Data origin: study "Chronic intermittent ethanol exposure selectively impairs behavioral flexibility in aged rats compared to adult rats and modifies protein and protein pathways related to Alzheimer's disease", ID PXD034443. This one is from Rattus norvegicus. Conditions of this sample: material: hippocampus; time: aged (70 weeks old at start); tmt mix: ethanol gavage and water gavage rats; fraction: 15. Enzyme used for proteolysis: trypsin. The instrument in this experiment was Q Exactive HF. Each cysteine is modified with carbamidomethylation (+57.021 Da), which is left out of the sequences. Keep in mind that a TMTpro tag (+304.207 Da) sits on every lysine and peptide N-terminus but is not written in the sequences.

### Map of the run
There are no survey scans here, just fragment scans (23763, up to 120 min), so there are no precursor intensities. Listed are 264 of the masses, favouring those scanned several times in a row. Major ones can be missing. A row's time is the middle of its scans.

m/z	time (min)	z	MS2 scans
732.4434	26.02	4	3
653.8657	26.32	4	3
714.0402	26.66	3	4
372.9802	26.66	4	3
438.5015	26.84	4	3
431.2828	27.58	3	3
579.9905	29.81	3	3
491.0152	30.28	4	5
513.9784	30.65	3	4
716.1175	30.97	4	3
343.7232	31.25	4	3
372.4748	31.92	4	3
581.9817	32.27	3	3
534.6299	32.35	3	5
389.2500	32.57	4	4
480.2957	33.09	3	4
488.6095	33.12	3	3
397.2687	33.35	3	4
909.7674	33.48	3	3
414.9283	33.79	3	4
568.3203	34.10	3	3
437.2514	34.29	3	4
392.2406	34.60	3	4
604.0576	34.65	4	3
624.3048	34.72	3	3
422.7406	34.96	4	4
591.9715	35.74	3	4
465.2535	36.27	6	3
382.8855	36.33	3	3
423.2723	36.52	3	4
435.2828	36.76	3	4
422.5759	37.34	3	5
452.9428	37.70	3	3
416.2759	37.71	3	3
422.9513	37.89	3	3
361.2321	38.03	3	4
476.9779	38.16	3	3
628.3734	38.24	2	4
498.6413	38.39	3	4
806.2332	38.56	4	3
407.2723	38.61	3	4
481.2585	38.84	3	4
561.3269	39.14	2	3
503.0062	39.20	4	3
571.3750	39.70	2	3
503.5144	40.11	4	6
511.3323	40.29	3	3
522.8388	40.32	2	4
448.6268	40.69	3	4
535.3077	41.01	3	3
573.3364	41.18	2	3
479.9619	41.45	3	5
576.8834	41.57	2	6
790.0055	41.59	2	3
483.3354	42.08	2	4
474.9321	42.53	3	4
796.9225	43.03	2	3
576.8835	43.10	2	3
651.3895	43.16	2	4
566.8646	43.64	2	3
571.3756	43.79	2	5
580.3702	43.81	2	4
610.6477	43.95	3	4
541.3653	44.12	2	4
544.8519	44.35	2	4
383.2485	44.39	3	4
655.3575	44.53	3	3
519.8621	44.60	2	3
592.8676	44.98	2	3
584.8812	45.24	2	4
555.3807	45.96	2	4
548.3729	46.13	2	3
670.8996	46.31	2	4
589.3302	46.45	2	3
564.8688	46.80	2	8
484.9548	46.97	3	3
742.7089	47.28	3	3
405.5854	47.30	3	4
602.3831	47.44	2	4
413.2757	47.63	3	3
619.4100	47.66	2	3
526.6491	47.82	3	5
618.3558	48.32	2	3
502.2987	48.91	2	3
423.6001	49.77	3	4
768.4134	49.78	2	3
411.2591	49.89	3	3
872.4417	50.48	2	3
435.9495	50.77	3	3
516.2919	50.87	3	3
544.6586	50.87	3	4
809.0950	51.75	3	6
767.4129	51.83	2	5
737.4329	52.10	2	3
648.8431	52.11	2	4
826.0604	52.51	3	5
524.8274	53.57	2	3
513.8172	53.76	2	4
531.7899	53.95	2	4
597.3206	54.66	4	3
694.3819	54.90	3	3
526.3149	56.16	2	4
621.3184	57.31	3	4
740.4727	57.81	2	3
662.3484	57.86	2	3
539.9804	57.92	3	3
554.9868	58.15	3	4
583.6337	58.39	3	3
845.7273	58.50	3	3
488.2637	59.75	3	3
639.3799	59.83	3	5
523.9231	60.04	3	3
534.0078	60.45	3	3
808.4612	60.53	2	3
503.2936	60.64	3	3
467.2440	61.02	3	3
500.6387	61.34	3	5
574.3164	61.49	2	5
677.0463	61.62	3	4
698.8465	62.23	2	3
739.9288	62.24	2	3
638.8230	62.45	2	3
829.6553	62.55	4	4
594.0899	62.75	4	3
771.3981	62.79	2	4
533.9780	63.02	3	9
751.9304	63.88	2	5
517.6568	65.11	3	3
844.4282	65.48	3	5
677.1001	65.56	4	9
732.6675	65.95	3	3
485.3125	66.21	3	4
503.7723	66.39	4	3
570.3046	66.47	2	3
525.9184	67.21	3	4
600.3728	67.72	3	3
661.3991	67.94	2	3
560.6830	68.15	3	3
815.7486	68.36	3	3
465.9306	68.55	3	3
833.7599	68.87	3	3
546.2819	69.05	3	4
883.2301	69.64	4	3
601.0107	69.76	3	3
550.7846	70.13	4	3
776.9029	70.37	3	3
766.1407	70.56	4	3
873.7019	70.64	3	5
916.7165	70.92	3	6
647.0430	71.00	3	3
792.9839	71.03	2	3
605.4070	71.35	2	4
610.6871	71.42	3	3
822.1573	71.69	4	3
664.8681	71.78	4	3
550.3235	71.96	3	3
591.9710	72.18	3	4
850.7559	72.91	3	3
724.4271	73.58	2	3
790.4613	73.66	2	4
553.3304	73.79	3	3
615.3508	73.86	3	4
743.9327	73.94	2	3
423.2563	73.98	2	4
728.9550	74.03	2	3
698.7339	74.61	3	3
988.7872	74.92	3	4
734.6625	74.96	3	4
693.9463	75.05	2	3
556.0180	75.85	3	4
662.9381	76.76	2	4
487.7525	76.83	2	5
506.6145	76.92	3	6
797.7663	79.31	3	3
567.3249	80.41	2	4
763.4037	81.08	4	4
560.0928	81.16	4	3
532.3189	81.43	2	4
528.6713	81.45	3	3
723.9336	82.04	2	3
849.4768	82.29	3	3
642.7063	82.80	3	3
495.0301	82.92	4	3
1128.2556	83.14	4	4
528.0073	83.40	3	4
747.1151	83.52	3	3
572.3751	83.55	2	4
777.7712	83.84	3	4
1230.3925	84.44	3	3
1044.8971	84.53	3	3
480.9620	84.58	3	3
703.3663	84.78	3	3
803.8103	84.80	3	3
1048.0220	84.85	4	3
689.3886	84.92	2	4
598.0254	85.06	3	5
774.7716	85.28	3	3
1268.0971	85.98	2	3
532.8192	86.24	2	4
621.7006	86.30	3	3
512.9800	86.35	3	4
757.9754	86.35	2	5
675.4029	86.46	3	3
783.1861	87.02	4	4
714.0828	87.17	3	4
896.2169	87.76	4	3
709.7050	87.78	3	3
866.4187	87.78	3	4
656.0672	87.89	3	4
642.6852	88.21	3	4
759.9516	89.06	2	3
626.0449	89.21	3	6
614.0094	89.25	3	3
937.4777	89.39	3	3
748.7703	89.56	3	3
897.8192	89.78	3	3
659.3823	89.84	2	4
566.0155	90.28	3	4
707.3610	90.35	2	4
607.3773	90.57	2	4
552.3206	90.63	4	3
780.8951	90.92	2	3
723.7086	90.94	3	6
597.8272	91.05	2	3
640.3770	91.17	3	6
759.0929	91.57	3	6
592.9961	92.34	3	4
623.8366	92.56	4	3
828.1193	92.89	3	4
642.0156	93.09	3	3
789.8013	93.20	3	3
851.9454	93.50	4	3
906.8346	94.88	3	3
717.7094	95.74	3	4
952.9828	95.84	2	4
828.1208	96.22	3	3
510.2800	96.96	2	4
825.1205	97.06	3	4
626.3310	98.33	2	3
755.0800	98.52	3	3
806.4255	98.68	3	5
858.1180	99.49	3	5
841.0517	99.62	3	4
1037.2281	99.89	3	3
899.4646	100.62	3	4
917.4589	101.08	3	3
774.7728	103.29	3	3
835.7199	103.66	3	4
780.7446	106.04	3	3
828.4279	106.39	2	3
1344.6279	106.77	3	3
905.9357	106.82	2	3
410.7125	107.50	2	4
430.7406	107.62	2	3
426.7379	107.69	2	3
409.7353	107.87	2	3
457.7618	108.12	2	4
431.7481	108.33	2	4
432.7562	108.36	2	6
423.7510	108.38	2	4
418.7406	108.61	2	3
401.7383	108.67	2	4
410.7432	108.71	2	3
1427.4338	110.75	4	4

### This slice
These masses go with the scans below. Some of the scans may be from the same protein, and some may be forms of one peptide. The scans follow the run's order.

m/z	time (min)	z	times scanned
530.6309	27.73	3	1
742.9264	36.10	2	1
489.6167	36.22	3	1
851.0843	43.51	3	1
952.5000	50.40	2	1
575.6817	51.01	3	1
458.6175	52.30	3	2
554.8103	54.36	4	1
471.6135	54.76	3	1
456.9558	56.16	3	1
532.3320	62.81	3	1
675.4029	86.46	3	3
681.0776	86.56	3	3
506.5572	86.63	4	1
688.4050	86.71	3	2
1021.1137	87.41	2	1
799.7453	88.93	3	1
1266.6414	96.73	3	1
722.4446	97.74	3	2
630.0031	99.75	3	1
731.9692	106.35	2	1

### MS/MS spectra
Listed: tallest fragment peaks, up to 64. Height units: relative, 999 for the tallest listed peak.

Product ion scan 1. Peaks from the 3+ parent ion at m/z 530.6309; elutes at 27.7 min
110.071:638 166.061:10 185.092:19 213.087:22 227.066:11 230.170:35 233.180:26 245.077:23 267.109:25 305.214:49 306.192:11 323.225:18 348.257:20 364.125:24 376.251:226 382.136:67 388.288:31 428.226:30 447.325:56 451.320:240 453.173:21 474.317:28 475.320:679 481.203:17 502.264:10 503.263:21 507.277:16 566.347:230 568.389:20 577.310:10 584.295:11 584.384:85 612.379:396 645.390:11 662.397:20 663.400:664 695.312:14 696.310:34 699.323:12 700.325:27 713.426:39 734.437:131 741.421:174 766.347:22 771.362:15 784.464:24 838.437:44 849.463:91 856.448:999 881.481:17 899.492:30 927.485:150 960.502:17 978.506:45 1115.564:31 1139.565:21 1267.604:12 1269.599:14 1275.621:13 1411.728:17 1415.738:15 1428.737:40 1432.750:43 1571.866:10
Sequences that fit:
* AVHEDAPDK | 99%
Protein: Protein phosphatase methylesterase 1 (Ppme1, Q4FZT2)
Annotated peaks:
ion	m/z
y1 +K	451.320
y2 +D	566.347
y3 +P	663.400
y4 +A	734.437
y5 +D	849.463
y6 +E	978.506
y7 +H	1115.564
b1 +A	376.251
b2 +V	475.320
b3 +H	612.379
b4 +E	741.421
b5 +D	856.448
b6 +A	927.485
b8 +PD	1139.565
y3-H2O	645.390
y6-H2O	960.502
b5-H2O	838.437
a1	348.257
a2	447.325
a3	584.384
a4	713.426
a6	899.492
internal PD-CO	185.092
internal PD	213.087
internal ED-H2O	227.066
internal ED	245.077
internal HE	267.109
internal HED-H2O	364.125
internal HED	382.136
internal HEDA	453.173
internal VHED	481.203
immonium H	110.071
tag ion	305.214

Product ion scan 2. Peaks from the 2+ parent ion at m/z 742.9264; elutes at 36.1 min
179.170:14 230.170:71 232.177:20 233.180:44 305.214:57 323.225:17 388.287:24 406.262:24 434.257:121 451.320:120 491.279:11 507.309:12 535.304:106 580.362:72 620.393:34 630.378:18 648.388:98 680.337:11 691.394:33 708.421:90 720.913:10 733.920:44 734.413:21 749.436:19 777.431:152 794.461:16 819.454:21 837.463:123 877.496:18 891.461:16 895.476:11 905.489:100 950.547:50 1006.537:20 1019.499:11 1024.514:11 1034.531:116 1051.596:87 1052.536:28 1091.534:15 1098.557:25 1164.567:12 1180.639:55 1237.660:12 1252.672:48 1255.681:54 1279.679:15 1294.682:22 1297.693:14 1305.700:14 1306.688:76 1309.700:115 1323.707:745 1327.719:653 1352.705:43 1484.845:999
Sequences that fit:
* ETIEQEK | 99%
Protein: Syntaxin-1B (Stx1b, A0A8I5Y9T5) (or a close relative)
Annotated peaks:
ion	m/z
y1 +K	451.320
y2 +E	580.362
y3 +Q	708.421
y4 +E	837.463
y5 +I	950.547
y6 +T	1051.596
b1 +E	434.257
b2 +T	535.304
b3 +I	648.388
b4 +E	777.431
b5 +Q	905.489
b6 +E	1034.531
y3-NH3	691.394
y4-H2O	819.454
b3-H2O	630.378
a1	406.262
a2	507.309
a3	620.393
a4	749.436
a5	877.496
a6	1006.537
parent-H2O++	733.920
parent-NH3++	734.413
parent	1484.845
tag ion	305.214

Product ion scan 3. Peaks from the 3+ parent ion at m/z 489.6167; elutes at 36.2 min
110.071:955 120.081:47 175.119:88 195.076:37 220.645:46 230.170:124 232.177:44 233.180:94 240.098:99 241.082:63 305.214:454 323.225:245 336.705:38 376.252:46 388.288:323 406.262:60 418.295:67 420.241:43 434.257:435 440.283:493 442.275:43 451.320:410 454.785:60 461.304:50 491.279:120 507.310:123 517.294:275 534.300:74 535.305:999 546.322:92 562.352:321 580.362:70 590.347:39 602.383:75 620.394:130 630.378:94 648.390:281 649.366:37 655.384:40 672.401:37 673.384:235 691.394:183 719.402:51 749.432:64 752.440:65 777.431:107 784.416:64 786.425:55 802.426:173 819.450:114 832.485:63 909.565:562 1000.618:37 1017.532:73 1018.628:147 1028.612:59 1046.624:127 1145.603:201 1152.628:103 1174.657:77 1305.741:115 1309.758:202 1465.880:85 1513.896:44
Relative to scan 2, the neutral mass is about 18.01 Da lighter. The peaks in common include scan 2's b1, b2, b3, b4 and y1. Moved by the same mass: scan 2's y2 to 562.352, y4 to 819.450.
Sequences that fit:
* ETIEQE[-18.0106]K | 70%
Protein: Syntaxin-1B (Stx1b, A0A8I5Y9T5) (or a close relative), if the peptide is right
Annotated peaks:
ion	m/z
y1 +K	451.320
y2 +E[-18.0106]	562.352
y4 +EQ	819.450
y6++ +TI	517.294
b1 +E	434.257
b2 +T	535.305
b3 +I	648.390
b4 +E	777.431
y3-H2O	672.401
y3-NH3	673.384
y3-H2O++	336.705
y4-NH3	802.426
b3-H2O	630.378
a1	406.262
a2	507.310
a3	620.394
a4	749.432
tag ion	305.214

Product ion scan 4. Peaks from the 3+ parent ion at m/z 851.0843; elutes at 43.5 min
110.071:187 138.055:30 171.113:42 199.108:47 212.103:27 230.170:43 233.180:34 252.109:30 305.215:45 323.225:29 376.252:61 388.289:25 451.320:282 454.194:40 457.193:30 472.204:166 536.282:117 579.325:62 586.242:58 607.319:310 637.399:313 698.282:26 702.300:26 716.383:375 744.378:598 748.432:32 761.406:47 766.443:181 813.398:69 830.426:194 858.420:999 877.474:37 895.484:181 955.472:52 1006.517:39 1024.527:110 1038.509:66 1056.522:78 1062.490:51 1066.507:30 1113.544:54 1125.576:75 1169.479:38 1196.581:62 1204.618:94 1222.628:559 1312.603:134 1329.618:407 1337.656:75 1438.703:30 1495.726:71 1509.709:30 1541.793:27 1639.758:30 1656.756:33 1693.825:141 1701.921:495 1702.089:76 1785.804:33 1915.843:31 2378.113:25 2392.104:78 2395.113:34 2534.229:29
Sequences that fit:
* ACAHNPTGTDPTEEEWK | 99%
Protein: Aspartate aminotransferase, cytoplasmic (Got1, P13221)
Annotated peaks:
ion	m/z
y1 +K	451.320
y2 +W	637.399
y3 +E	766.443
y4 +E	895.484
y5 +E	1024.527
y6 +T	1125.576
y7 +P	1222.628
y8 +D	1337.656
y9 +T	1438.703
y10 +G	1495.726
y12 +PT	1693.825
b1 +A	376.252
b2 +C	536.282
b3 +A	607.319
b4 +H	744.378
b5 +N	858.420
b6 +P	955.472
b7 +T	1056.522
b8 +G	1113.544
b10 +TD	1329.618
b13 +PTE	1656.756
b14 +E	1785.804
y3-H2O	748.432
y4-H2O	877.474
y5-H2O	1006.517
y7-H2O	1204.618
b7-H2O	1038.509
b9-H2O	1196.581
b10-NH3	1312.603
b12-H2O	1509.709
a3	579.325
a4	716.383
a5	830.426
internal PT-CO	171.113
internal PT	199.108
internal NP	212.103
internal HN	252.109
internal PTEE	457.193
internal PTGTD	472.204
immonium H	110.071
tag ion	305.215

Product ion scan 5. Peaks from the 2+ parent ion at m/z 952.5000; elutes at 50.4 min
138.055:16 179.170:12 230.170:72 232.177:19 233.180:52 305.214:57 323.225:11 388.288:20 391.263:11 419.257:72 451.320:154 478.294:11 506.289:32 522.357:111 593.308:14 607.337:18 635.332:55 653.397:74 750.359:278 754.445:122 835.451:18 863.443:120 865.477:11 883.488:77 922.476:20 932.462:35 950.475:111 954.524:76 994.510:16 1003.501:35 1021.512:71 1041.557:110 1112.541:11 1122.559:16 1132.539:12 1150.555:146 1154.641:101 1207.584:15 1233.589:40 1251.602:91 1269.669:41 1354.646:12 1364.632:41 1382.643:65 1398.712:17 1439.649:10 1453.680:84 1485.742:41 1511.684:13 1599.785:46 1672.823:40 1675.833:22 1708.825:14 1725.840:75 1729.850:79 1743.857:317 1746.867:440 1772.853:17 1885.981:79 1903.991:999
Sequences that fit:
* NSEDLSAETMAK | 99%
Protein: Protein phosphatase methylesterase 1 (Ppme1, Q4FZT2)
Annotated peaks:
ion	m/z
y1 +K	451.320
y2 +A	522.357
y3 +M	653.397
y4 +T	754.445
y5 +E	883.488
y6 +A	954.524
y7 +S	1041.557
y8 +L	1154.641
y9 +D	1269.669
y10 +E	1398.712
y11 +S	1485.742
b1 +N	419.257
b2 +S	506.289
b3 +E	635.332
b4 +D	750.359
b5 +L	863.443
b6 +S	950.475
b7 +A	1021.512
b8 +E	1150.555
b9 +T	1251.602
b10 +M	1382.643
b11 +A	1453.680
y5-H2O	865.477
b6-H2O	932.462
b7-H2O	1003.501
b8-H2O	1132.539
b9-H2O	1233.589
b10-H2O	1364.632
a1	391.263
a2	478.294
a3	607.337
a5	835.451
a6	922.476
a8	1122.559
a10	1354.646
parent	1903.991
tag ion	305.214

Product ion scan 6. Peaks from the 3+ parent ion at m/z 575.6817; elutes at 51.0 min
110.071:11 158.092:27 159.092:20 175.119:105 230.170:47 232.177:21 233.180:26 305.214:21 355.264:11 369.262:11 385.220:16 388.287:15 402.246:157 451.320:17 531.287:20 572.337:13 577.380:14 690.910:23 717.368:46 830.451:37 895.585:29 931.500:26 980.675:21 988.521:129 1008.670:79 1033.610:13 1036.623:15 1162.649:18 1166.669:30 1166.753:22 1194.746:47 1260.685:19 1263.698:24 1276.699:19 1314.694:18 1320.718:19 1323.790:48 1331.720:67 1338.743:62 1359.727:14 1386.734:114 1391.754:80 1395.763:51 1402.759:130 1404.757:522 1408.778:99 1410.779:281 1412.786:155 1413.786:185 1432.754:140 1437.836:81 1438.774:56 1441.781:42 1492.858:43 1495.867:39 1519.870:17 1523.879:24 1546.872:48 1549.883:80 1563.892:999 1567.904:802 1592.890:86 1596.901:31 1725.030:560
Sequences that fit:
* KGTLWEGGIR | 90%
Protein: Arylsulfatase B (Arsb, P50430)
Annotated peaks:
ion	m/z
y1 +R	175.119
y4 +GGI	402.246
y5 +E	531.287
y6 +W	717.368
y7 +L	830.451
y8 +T	931.500
y9 +G	988.521
b1++ +K	369.262
b3 +GT	895.585
b4 +L	1008.670
b5 +W	1194.746
b6 +E	1323.790
b7++ +G	690.910
b8 +G	1437.836
y1-NH3	158.092
y4-NH3	385.220
a4	980.675
a5	1166.753
parent	1725.030
immonium W	159.092
tag ion	305.214

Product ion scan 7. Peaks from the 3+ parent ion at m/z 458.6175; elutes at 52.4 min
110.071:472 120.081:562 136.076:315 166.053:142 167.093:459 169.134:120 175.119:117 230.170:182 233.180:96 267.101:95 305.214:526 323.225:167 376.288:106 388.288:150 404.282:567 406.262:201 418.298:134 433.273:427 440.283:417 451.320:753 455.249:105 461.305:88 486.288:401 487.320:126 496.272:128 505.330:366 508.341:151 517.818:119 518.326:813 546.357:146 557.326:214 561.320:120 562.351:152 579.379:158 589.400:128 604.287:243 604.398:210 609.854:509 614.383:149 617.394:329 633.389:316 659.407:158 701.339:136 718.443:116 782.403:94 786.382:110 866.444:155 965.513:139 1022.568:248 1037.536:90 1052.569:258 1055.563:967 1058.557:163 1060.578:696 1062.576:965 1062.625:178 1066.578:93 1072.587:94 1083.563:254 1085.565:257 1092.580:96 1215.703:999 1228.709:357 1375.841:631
Sequences that fit: no reliable match

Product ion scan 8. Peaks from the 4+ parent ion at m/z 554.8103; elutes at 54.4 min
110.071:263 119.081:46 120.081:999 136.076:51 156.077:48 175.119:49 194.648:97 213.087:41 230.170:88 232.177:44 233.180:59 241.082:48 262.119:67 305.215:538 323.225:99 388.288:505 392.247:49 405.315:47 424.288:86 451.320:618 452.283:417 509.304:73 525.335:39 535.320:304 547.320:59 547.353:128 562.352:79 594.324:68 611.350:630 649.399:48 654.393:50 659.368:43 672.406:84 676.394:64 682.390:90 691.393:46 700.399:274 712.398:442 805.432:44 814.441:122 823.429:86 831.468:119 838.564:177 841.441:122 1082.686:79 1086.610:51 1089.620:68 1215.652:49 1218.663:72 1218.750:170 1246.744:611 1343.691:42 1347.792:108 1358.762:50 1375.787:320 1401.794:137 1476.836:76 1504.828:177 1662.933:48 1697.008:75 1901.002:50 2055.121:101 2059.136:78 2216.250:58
Sequences that fit:
* FTFNKEETCK | 99%
Protein: Transmembrane 9 superfamily member 2 (Tm9sf2, Q66HG5)
Annotated peaks:
ion	m/z
y1 +K	451.320
y2 +C	611.350
y3 +T	712.398
y4 +E	841.441
b1 +F	452.283
b3 +TF	700.399
b4 +N	814.441
b5 +K	1246.744
b6 +E	1375.787
b7 +E	1504.828
y2-NH3	594.324
y4-H2O	823.429
b2-H2O	535.320
b3-H2O	682.390
b6-NH3	1358.762
a1	424.288
a2	525.335
a3	672.406
a5	1218.750
a6	1347.792
a7	1476.836
internal FN	262.119
internal NK	547.353
internal KE	562.352
internal NKE	676.394
internal KEE	691.393
internal NKEE	805.432
immonium F	120.081
tag ion	305.215

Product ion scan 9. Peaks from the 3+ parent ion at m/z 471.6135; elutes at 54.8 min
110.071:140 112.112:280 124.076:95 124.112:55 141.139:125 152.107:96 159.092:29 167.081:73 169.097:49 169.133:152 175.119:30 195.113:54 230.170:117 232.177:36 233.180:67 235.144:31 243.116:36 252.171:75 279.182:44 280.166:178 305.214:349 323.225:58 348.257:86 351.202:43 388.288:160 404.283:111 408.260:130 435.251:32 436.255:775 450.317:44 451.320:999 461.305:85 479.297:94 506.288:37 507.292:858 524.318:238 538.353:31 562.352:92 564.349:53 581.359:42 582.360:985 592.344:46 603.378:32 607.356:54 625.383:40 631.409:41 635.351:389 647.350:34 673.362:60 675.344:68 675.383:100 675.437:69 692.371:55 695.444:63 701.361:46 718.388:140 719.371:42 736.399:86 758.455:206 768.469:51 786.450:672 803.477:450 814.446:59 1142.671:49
Sequences that fit:
* MAQT[-18.0106]IMK | 90%
Protein: V-type proton ATPase subunit D (Atp6v1d, A0A8I6A161)
Annotated peaks:
ion	m/z
y1 +K	451.320
y2 +M	582.360
y3 +I	695.444
b1 +M	436.255
b2 +A	507.292
b3 +Q	635.351
b4 +T[-18.0106]	718.388
y2-H2O	564.349
b4-NH3	701.361
b5-NH3	814.446
a1	408.260
a2	479.297
a3	607.356
tag ion	305.214

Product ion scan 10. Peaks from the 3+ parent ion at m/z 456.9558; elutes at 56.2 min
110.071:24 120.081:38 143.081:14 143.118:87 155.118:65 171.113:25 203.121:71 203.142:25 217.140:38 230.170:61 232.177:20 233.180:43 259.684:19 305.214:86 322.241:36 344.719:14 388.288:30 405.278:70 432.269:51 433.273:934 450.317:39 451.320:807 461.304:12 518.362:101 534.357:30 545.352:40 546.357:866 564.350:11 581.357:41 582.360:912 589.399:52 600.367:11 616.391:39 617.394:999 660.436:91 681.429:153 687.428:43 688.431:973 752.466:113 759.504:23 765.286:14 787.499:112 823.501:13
Sequences that fit:
* QIAAVMK | 99%
Protein: Aspartate aminotransferase, cytoplasmic (Got1, P13221)
Annotated peaks:
ion	m/z
y1 +K	451.320
y2 +M	582.360
y3 +V	681.429
y4 +A	752.466
y5 +A	823.501
b1 +Q	433.273
b2 +I	546.357
b3 +A	617.394
b4 +A	688.431
b5 +V	787.499
y2-H2O	564.350
b3-NH3	600.367
a1	405.278
a2	518.362
a3	589.399
a4	660.436
a5	759.504
internal AA	143.081
internal AV-CO	143.118
internal AV	171.113
tag ion	305.214

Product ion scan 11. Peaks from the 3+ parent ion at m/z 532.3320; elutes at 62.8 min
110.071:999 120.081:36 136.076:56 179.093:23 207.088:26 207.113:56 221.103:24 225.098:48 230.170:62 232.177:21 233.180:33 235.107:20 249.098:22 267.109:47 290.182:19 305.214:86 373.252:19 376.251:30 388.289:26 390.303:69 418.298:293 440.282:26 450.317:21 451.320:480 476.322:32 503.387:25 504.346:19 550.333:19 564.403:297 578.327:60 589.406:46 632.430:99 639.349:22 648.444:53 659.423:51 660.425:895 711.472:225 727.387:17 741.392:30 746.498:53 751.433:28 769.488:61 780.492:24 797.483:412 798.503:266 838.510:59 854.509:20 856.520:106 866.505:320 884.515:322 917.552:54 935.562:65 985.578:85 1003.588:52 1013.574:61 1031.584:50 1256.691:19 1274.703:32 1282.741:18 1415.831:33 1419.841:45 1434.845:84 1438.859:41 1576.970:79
Sequences that fit:
* LLEHSFIK | 99%
Protein: Dual specificity mitogen-activated protein kinase kinase 7 (Map2k7, Q4KSH7)
Annotated peaks:
ion	m/z
y1 +K	451.320
y2 +I	564.403
y3 +F	711.472
y4 +S	798.503
y5 +H	935.562
b1 +L	418.298
b3 +LE	660.425
b4 +H	797.483
b5 +S	884.515
b6 +F	1031.584
y4-H2O	780.492
y5-H2O	917.552
b5-H2O	866.505
b6-H2O	1013.574
a1	390.303
a2	503.387
a3	632.430
a4	769.488
a5	856.520
a6	1003.588
internal HS-H2O	207.088
internal SF-CO	207.113
internal HS	225.098
internal SF	235.107
internal EH-H2O	249.098
internal EH	267.109
immonium H	110.071
immonium F	120.081
tag ion	305.214

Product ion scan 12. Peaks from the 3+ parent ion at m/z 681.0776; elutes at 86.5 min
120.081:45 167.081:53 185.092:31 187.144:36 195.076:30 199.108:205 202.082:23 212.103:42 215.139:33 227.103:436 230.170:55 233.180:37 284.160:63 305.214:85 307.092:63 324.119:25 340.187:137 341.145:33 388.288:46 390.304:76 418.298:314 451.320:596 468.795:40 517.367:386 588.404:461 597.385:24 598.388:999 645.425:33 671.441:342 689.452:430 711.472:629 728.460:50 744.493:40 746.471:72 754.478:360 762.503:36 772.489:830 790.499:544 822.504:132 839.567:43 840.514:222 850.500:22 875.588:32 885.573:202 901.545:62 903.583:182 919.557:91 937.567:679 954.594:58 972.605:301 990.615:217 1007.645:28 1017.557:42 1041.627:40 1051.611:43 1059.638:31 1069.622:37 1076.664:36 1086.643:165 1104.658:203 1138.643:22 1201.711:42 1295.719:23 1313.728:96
Sequences that fit:
* IVATTLSNPELFK | 99%
Protein: Aspartate aminotransferase, cytoplasmic (Got1, P13221)
Annotated peaks:
ion	m/z
y1 +K	451.320
y2 +F	598.388
y3 +L	711.472
y4 +E	840.514
y5 +P	937.567
y6 +N	1051.611
y7 +S	1138.643
b1 +I	418.298
b2 +V	517.367
b3 +A	588.404
b4 +T	689.452
b5 +T	790.499
b6 +L	903.583
b7 +S	990.615
b8 +N	1104.658
b9 +P	1201.711
y4-H2O	822.504
y5-H2O	919.557
b4-H2O	671.441
b5-H2O	772.489
b6-H2O	885.573
b7-H2O	972.605
b8-H2O	1086.643
b10-NH3	1313.728
a1	390.304
a5	762.503
a6	875.588
a8	1076.664
internal TL-CO	187.144
internal PE-CO	199.108
internal SN	202.082
internal NP	212.103
internal TL	215.139
internal PE	227.103
internal PEL	340.187
internal NPE	341.145
immonium F	120.081
tag ion	305.214

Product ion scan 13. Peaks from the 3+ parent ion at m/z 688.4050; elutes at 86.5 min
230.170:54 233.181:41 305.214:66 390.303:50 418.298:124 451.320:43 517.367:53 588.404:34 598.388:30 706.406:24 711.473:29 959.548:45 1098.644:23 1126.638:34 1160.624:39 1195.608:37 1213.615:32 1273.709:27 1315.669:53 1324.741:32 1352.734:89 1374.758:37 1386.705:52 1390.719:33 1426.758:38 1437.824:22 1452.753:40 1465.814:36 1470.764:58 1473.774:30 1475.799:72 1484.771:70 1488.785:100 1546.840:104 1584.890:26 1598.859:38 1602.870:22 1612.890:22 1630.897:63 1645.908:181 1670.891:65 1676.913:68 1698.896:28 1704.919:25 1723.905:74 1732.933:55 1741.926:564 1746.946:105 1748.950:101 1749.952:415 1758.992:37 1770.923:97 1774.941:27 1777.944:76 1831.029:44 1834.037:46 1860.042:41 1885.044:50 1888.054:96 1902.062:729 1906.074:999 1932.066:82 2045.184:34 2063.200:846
Against scan 12, this peptide measures about 21.98 Da heavier. The peaks in common include that scan's b1, b2, b3, y1, y2 and y3. Shifted by that mass: scan 12's y5 to 959.548, y7 to 1160.624.
Sequences that fit:
* IVATTLSNPELFK and a sodium ion in place of a proton (+21.982 Da), position not fixed by the fragments | 90%
Protein: Aspartate aminotransferase, cytoplasmic (Got1, P13221)
Annotated peaks:
ion	m/z
y1 +K	451.320
y2 +F	598.388
y3 +L	711.473
y5 +PE[+21.9819]	959.548
y7 +SN	1160.624
y8 +L	1273.709
y9 +T	1374.758
y10 +T	1475.799
y11 +A	1546.840
y12 +V	1645.908
b1 +I	418.298
b2 +V	517.367
b3 +A	588.404
b10	1352.734
b11 +L	1465.814
b12 +F	1612.890
a1	390.303
a10	1324.741
a11	1437.824
a12	1584.890
parent	2063.200
tag ion	305.214

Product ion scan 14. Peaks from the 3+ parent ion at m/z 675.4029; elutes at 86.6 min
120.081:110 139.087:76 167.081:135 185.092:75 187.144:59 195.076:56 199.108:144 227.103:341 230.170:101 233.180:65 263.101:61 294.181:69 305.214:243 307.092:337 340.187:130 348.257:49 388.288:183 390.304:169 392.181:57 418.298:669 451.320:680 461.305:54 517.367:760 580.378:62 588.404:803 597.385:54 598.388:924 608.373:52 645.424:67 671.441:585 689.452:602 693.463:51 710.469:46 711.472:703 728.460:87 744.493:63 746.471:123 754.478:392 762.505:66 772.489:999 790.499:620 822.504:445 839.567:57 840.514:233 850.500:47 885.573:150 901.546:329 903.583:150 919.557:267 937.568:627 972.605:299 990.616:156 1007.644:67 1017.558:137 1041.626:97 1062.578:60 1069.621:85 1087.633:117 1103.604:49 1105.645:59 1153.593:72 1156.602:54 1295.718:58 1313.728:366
Relative to scan 12, this peptide measures about 17.02 Da lighter. The peaks in common include that scan's b5, b6, b7, y1, y2, y3, y4 and y5. Shifted by that mass: scan 12's b8 to 1087.633.
Sequences that fit:
* IVATTLSN[-17.0265]PELFK | 90%
Protein: Aspartate aminotransferase, cytoplasmic (Got1, P13221)
Annotated peaks:
ion	m/z
y1 +K	451.320
y2 +F	598.388
y3 +L	711.472
y4 +E	840.514
y5 +P	937.568
b1 +I	418.298
b2 +V	517.367
b3 +A	588.404
b4 +T	689.452
b5 +T	790.499
b6 +L	903.583
b7 +S	990.616
b8 +N[-17.0265]	1087.633
b10 +PE	1313.728
y2-H2O	580.378
y3-H2O	693.463
y4-H2O	822.504
y5-H2O	919.557
y6-NH3	1017.558
y7-H2O	1103.604
b4-H2O	671.441
b5-H2O	772.489
b6-H2O	885.573
b7-H2O	972.605
b8-H2O	1069.621
b10-H2O	1295.718
a1	390.304
a5	762.505
internal N[-17.0265]P-CO	167.081
internal N[-17.0265]P	195.076
internal PE-CO	199.108
internal PE	227.103
internal PEL	340.187
immonium F	120.081
tag ion	305.214

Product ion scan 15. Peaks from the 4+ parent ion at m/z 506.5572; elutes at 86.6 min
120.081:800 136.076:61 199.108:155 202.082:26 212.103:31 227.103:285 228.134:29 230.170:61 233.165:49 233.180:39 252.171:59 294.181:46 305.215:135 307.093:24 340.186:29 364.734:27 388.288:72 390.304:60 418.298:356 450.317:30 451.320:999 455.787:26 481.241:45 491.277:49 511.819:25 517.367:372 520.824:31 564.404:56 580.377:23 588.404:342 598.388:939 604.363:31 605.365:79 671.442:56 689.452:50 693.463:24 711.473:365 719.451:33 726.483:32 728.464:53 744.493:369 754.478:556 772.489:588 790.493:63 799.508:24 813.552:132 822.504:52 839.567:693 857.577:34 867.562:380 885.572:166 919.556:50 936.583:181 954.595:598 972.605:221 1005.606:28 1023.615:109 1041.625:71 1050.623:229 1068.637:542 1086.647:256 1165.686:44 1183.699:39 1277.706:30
Sequences that fit: no peptide assigned

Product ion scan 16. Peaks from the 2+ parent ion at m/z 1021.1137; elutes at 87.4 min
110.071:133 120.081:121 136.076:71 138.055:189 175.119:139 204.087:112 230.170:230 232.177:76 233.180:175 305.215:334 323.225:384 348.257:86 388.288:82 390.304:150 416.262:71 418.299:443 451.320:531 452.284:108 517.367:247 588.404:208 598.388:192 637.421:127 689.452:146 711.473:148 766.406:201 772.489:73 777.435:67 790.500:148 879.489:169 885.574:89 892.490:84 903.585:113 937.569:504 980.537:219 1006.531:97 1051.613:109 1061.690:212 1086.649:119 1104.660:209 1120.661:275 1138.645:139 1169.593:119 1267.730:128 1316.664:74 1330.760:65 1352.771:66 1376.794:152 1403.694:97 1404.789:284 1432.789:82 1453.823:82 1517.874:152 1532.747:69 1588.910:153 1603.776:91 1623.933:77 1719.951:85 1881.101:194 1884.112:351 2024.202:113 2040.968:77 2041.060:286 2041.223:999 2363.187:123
The same neutral mass as scan 12, at another charge. The peaks in common include that scan's b6, b8, y1, y2, y3, y5, y6 and y7.
Sequences that fit:
* IVATTLSNPELFK | 99%
Protein: Aspartate aminotransferase, cytoplasmic (Got1, P13221)
Annotated peaks:
ion	m/z
y1 +K	451.320
y2 +F	598.388
y3 +L	711.473
y5 +PE	937.569
y6 +N	1051.613
y7 +S	1138.645
y9 +TL	1352.771
y10 +T	1453.823
y12 +VA	1623.933
b1 +I	418.299
b2 +V	517.367
b3 +A	588.404
b4 +T	689.452
b5 +T	790.500
b6 +L	903.585
b8 +SN	1104.660
b10 +PE	1330.760
b5-H2O	772.489
b6-H2O	885.574
b8-H2O	1086.649
a1	390.304
parent	2041.223
immonium F	120.081
tag ion	305.215

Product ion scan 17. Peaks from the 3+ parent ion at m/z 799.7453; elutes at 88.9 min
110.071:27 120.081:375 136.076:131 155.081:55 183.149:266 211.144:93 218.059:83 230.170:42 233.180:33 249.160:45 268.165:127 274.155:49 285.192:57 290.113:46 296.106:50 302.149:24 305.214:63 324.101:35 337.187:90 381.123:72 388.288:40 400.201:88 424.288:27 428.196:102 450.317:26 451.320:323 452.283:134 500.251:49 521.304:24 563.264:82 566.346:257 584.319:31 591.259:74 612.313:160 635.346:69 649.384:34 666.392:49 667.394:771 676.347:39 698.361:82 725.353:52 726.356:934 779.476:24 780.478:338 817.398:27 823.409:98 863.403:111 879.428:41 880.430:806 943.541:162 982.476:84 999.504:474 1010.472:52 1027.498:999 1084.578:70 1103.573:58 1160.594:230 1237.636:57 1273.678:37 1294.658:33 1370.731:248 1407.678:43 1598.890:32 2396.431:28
Sequences that fit:
* FCNPGFPIGCYITDK | 99%
Protein: Transmembrane 9 superfamily member 2 (Tm9sf2, Q66HG5)
Annotated peaks:
ion	m/z
y1 +K	451.320
y2 +D	566.346
y3 +T	667.394
y4 +I	780.478
y5 +Y	943.541
y6 +C	1103.573
y7 +G	1160.594
y8 +I	1273.678
y9 +P	1370.731
b1 +F	452.283
b2 +C	612.313
b3 +N	726.356
b4 +P	823.409
b5 +G	880.430
b6 +F	1027.498
b8 +PI	1237.636
b9 +G	1294.658
y3-H2O	649.384
b5-NH3	863.403
b6-NH3	1010.472
a1	424.288
a2	584.319
a3	698.361
a6	999.504
internal PG	155.081
internal PI-CO	183.149
internal PI	211.144
internal GC	218.059
internal PIG	268.165
internal CY-CO	296.106
internal PGF	302.149
internal CY	324.101
internal GCY	381.123
internal PIGC	428.196
internal PIGCY	591.259
immonium F	120.081
immonium Y	136.076
tag ion	305.214

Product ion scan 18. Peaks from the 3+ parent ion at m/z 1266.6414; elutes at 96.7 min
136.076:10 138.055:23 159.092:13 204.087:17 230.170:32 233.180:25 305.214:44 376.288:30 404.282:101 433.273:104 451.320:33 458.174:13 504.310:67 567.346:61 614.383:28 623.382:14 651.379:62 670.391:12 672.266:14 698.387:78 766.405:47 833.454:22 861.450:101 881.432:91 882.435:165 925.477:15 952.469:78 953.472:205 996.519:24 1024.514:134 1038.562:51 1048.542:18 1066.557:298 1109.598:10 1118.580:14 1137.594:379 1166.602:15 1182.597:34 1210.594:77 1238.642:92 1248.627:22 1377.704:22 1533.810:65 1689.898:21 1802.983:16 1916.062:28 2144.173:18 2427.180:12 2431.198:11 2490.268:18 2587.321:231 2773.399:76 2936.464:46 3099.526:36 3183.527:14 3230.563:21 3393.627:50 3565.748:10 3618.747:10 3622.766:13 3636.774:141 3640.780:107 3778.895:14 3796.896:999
Sequences that fit:
* VYMYYWPGCEVEILGVRPTYCLEYK picked at isotope +1 | 99%
Protein: Glycerophosphocholine cholinephosphodiesterase ENPP6 (Enpp6, B0BND0)
Annotated peaks:
ion	m/z
y1 +K	451.320
y2 +Y	614.383
y8	1377.704
y9 +R	1533.810
y11 +GV	1689.898
y12 +L	1802.983
y13 +I	1916.062
y15 +VE	2144.173
y18 +GCE	2490.268
y19 +P	2587.321
y20 +W	2773.399
y21 +Y	2936.464
y22 +Y	3099.526
y23 +M	3230.563
y24 +Y	3393.627
b1 +V	404.282
b2 +Y	567.346
b3 +M	698.387
b4 +Y	861.450
b5 +Y	1024.514
b6 +W	1210.594
b23	3183.527
a1	376.288
a3	670.391
a4	833.454
a5	996.519
a6	1182.597
parent	3796.896
internal YMY	458.174
internal PGCEVE	672.266
immonium Y	136.076
immonium W	159.092
tag ion	305.214

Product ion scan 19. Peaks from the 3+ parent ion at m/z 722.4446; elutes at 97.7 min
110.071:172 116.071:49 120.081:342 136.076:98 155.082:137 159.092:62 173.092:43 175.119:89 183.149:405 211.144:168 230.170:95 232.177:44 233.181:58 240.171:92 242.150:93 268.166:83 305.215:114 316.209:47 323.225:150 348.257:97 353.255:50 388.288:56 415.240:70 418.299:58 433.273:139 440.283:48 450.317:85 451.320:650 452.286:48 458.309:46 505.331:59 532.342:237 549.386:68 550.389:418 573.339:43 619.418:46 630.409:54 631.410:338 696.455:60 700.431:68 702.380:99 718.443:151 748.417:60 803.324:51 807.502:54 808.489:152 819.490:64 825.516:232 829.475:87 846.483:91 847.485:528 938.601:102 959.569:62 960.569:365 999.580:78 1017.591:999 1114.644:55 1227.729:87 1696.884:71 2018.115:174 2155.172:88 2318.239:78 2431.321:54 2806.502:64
Sequences that fit:
* QVVSELGPIIQFVK | 99%
Protein: Metaxin-2 (Mtx2, F7FAZ7)
Annotated peaks:
ion	m/z
y1 +K	451.320
y2 +V	550.389
y4 +QF	825.516
y5 +I	938.601
b1 +Q	433.273
b2 +V	532.342
b3 +V	631.410
b4 +S	718.443
b5 +E	847.485
b6 +L	960.569
b7 +G	1017.591
b8 +P	1114.644
b9 +I	1227.729
y4-H2O	807.502
y4-NH3	808.489
b4-H2O	700.431
b5-H2O	829.475
b7-H2O	999.580
a5	819.490
internal GP	155.082
internal PI-CO	183.149
internal PI	211.144
internal IQ	242.150
internal LGP	268.166
internal PIIQ	452.286
immonium F	120.081
tag ion	305.215

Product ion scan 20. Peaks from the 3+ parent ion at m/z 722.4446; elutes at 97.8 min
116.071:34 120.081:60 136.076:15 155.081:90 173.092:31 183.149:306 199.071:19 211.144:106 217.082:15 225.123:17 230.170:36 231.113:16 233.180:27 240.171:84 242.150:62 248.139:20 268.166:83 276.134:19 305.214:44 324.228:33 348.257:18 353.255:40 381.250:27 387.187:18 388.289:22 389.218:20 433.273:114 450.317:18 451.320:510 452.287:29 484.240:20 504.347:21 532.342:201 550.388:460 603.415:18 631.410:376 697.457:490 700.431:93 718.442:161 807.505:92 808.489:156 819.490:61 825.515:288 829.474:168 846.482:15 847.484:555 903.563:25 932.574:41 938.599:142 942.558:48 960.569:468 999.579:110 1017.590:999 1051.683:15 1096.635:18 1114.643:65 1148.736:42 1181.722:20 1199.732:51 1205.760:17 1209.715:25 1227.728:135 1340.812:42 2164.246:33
The same precursor as scan 19 and at about the same time. The peaks in common include that scan's b6, b7, b8, b9, y1, y2, y4 and y5.
Sequences that fit:
* QVVSELGPIIQFVK | 99%
Protein: Metaxin-2 (Mtx2, F7FAZ7)
Annotated peaks:
ion	m/z
y1 +K	451.320
y2 +V	550.388
y3 +F	697.457
y4 +Q	825.515
y5 +I	938.599
y6 +I	1051.683
y7 +P	1148.736
y8 +G	1205.760
b1 +Q	433.273
b2 +V	532.342
b3 +V	631.410
b4 +S	718.442
b5 +E	847.484
b6 +L	960.569
b7 +G	1017.590
b8 +P	1114.643
b9 +I	1227.728
b10 +I	1340.812
y4-H2O	807.505
y4-NH3	808.489
b4-H2O	700.431
b5-H2O	829.474
b6-H2O	942.558
b7-H2O	999.579
b8-H2O	1096.635
b9-H2O	1209.715
a2	504.347
a3	603.415
a5	819.490
a6	932.574
a9	1199.732
internal GP	155.081
internal PI-CO	183.149
internal SE-H2O	199.071
internal PI	211.144
internal SE	217.082
internal IQ	242.150
internal QF-CO	248.139
internal LGP	268.166
internal QF	276.134
internal PII	324.228
internal LGPI	381.250
internal SELG	387.187
internal IQF	389.218
internal PIIQ	452.287
immonium F	120.081
tag ion	305.214

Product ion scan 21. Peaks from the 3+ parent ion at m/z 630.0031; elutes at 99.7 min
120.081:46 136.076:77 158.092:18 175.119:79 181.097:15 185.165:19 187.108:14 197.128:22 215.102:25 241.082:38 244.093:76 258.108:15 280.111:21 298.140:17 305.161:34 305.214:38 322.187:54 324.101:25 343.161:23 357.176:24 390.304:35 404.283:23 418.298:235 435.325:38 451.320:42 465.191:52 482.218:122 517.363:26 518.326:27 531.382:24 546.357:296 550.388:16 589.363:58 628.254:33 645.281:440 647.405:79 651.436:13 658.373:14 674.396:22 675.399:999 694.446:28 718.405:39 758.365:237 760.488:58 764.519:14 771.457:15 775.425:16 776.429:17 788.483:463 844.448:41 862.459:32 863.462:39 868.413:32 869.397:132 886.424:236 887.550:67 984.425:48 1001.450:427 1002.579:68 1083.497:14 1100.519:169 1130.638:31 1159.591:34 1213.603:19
Sequences that fit:
* LQELVDQLYCFR | 99%
Protein: Tetratricopeptide repeat protein 5 (Ttc5, Q5BK48)
Annotated peaks:
ion	m/z
y1 +R	175.119
y2 +F	322.187
y3 +C	482.218
y4 +Y	645.281
y5 +L	758.365
y6 +Q	886.424
y7 +D	1001.450
y8 +V	1100.519
y9 +L	1213.603
b1 +L	418.298
b2 +Q	546.357
b3 +E	675.399
b4 +L	788.483
b5 +V	887.550
b6 +D	1002.579
b7 +Q	1130.638
y1-NH3	158.092
y2-NH3	305.161
y3-NH3	465.191
y4-NH3	628.254
y6-NH3	869.397
y7-NH3	984.425
y8-NH3	1083.497
b3-NH3	658.373
b4-NH3	771.457
a1	390.304
a3	647.405
a4	760.488
internal VD-CO	187.108
internal VD	215.102
internal DQ	244.093
internal QE	258.108
internal YC	324.101
internal VDQ	343.161
internal DQL	357.176
immonium F	120.081
immonium Y	136.076
tag ion	305.214

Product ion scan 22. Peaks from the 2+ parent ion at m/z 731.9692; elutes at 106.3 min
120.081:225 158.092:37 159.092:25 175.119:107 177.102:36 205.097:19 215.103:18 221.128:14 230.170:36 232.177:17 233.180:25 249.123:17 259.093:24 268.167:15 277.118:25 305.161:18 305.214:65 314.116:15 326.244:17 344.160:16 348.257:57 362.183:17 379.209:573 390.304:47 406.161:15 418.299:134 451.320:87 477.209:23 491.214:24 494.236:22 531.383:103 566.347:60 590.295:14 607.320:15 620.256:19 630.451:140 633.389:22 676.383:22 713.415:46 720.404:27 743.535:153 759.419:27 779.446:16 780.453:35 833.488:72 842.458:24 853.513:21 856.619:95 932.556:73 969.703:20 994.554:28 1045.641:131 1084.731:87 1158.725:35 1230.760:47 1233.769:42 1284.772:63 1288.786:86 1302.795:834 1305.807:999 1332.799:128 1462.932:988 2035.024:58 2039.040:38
Sequences that fit:
* LLVLLLDGFR | 99%
Protein: Glycerophosphocholine cholinephosphodiesterase ENPP6 (Enpp6, B0BND0)
Annotated peaks:
ion	m/z
y1 +R	175.119
y3 +GF	379.209
y4 +D	494.236
y5 +L	607.320
y6 +L	720.404
y7 +L	833.488
y8 +V	932.556
y9 +L	1045.641
b1 +L	418.299
b2 +L	531.383
b3 +V	630.451
b4 +L	743.535
b5 +L	856.619
b6 +L	969.703
b7 +D	1084.731
y1-NH3	158.092
y2-NH3	305.161
y3-NH3	362.183
y4-NH3	477.209
y5-NH3	590.295
a1	390.304
parent	1462.932
internal LVL	326.244
immonium F	120.081
tag ion	305.214

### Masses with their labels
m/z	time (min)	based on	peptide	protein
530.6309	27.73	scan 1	AVHEDAPDK	Ppme1
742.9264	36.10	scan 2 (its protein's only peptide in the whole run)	ETIEQEK	Stx1b (or a close relative) (rests on one peptide)
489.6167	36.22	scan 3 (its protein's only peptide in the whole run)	ETIEQE[-18.0106]K (uncertain)	Stx1b (or a close relative), if the peptide is right (rests on one peptide)
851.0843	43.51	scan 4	ACAHNPTGTDPTEEEWK	Got1
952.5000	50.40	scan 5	NSEDLSAETMAK	Ppme1
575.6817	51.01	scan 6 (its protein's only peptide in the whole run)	KGTLWEGGIR	Arsb (rests on one peptide)
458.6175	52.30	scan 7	not assigned	-
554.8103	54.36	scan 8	FTFNKEETCK	Tm9sf2
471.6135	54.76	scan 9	MAQT[-18.0106]IMK	Atp6v1d
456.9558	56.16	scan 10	QIAAVMK	Got1
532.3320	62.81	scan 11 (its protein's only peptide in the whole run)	LLEHSFIK	Map2k7 (rests on one peptide)
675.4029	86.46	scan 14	IVATTLSN[-17.0265]PELFK	Got1
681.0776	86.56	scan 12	IVATTLSNPELFK	Got1
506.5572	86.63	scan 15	not assigned	-
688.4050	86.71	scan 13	IVATTLSNPELFK + a sodium ion in place of a proton (+21.982 Da) (site open)	Got1
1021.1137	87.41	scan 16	IVATTLSNPELFK	Got1
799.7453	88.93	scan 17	FCNPGFPIGCYITDK	Tm9sf2
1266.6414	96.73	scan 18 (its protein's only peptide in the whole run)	VYMYYWPGCEVEILGVRPTYCLEYK picked at isotope +1	Enpp6 (rests on one peptide)
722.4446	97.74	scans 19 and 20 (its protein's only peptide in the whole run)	QVVSELGPIIQFVK	Mtx2 (rests on one peptide)
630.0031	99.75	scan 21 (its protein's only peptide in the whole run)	LQELVDQLYCFR	Ttc5 (rests on one peptide)
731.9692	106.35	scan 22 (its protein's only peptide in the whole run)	LLVLLLDGFR	Enpp6 (rests on one peptide)

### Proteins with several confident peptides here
- Scans 1 and 5: 2 peptides of Protein phosphatase methylesterase 1 (Ppme1, Q4FZT2). These scans cover residues 122-133 and 350-358 of its 386 residues.
- Scans 4, 10, 12, 13, 14 and 16: 3 peptides of Aspartate aminotransferase, cytoplasmic (Got1, P13221). These scans cover residues 191-214 and 306-318 of its 413 residues.
- Scans 8 and 17: 2 peptides of Transmembrane 9 superfamily member 2 (Tm9sf2, Q66HG5). These scans cover residues 112-121 and 173-187 of its 663 residues.
- Scans 18 and 22: 2 peptides of Glycerophosphocholine cholinephosphodiesterase ENPP6 (Enpp6, B0BND0). These scans cover residues 26-35 and 134-158 of its 440 residues.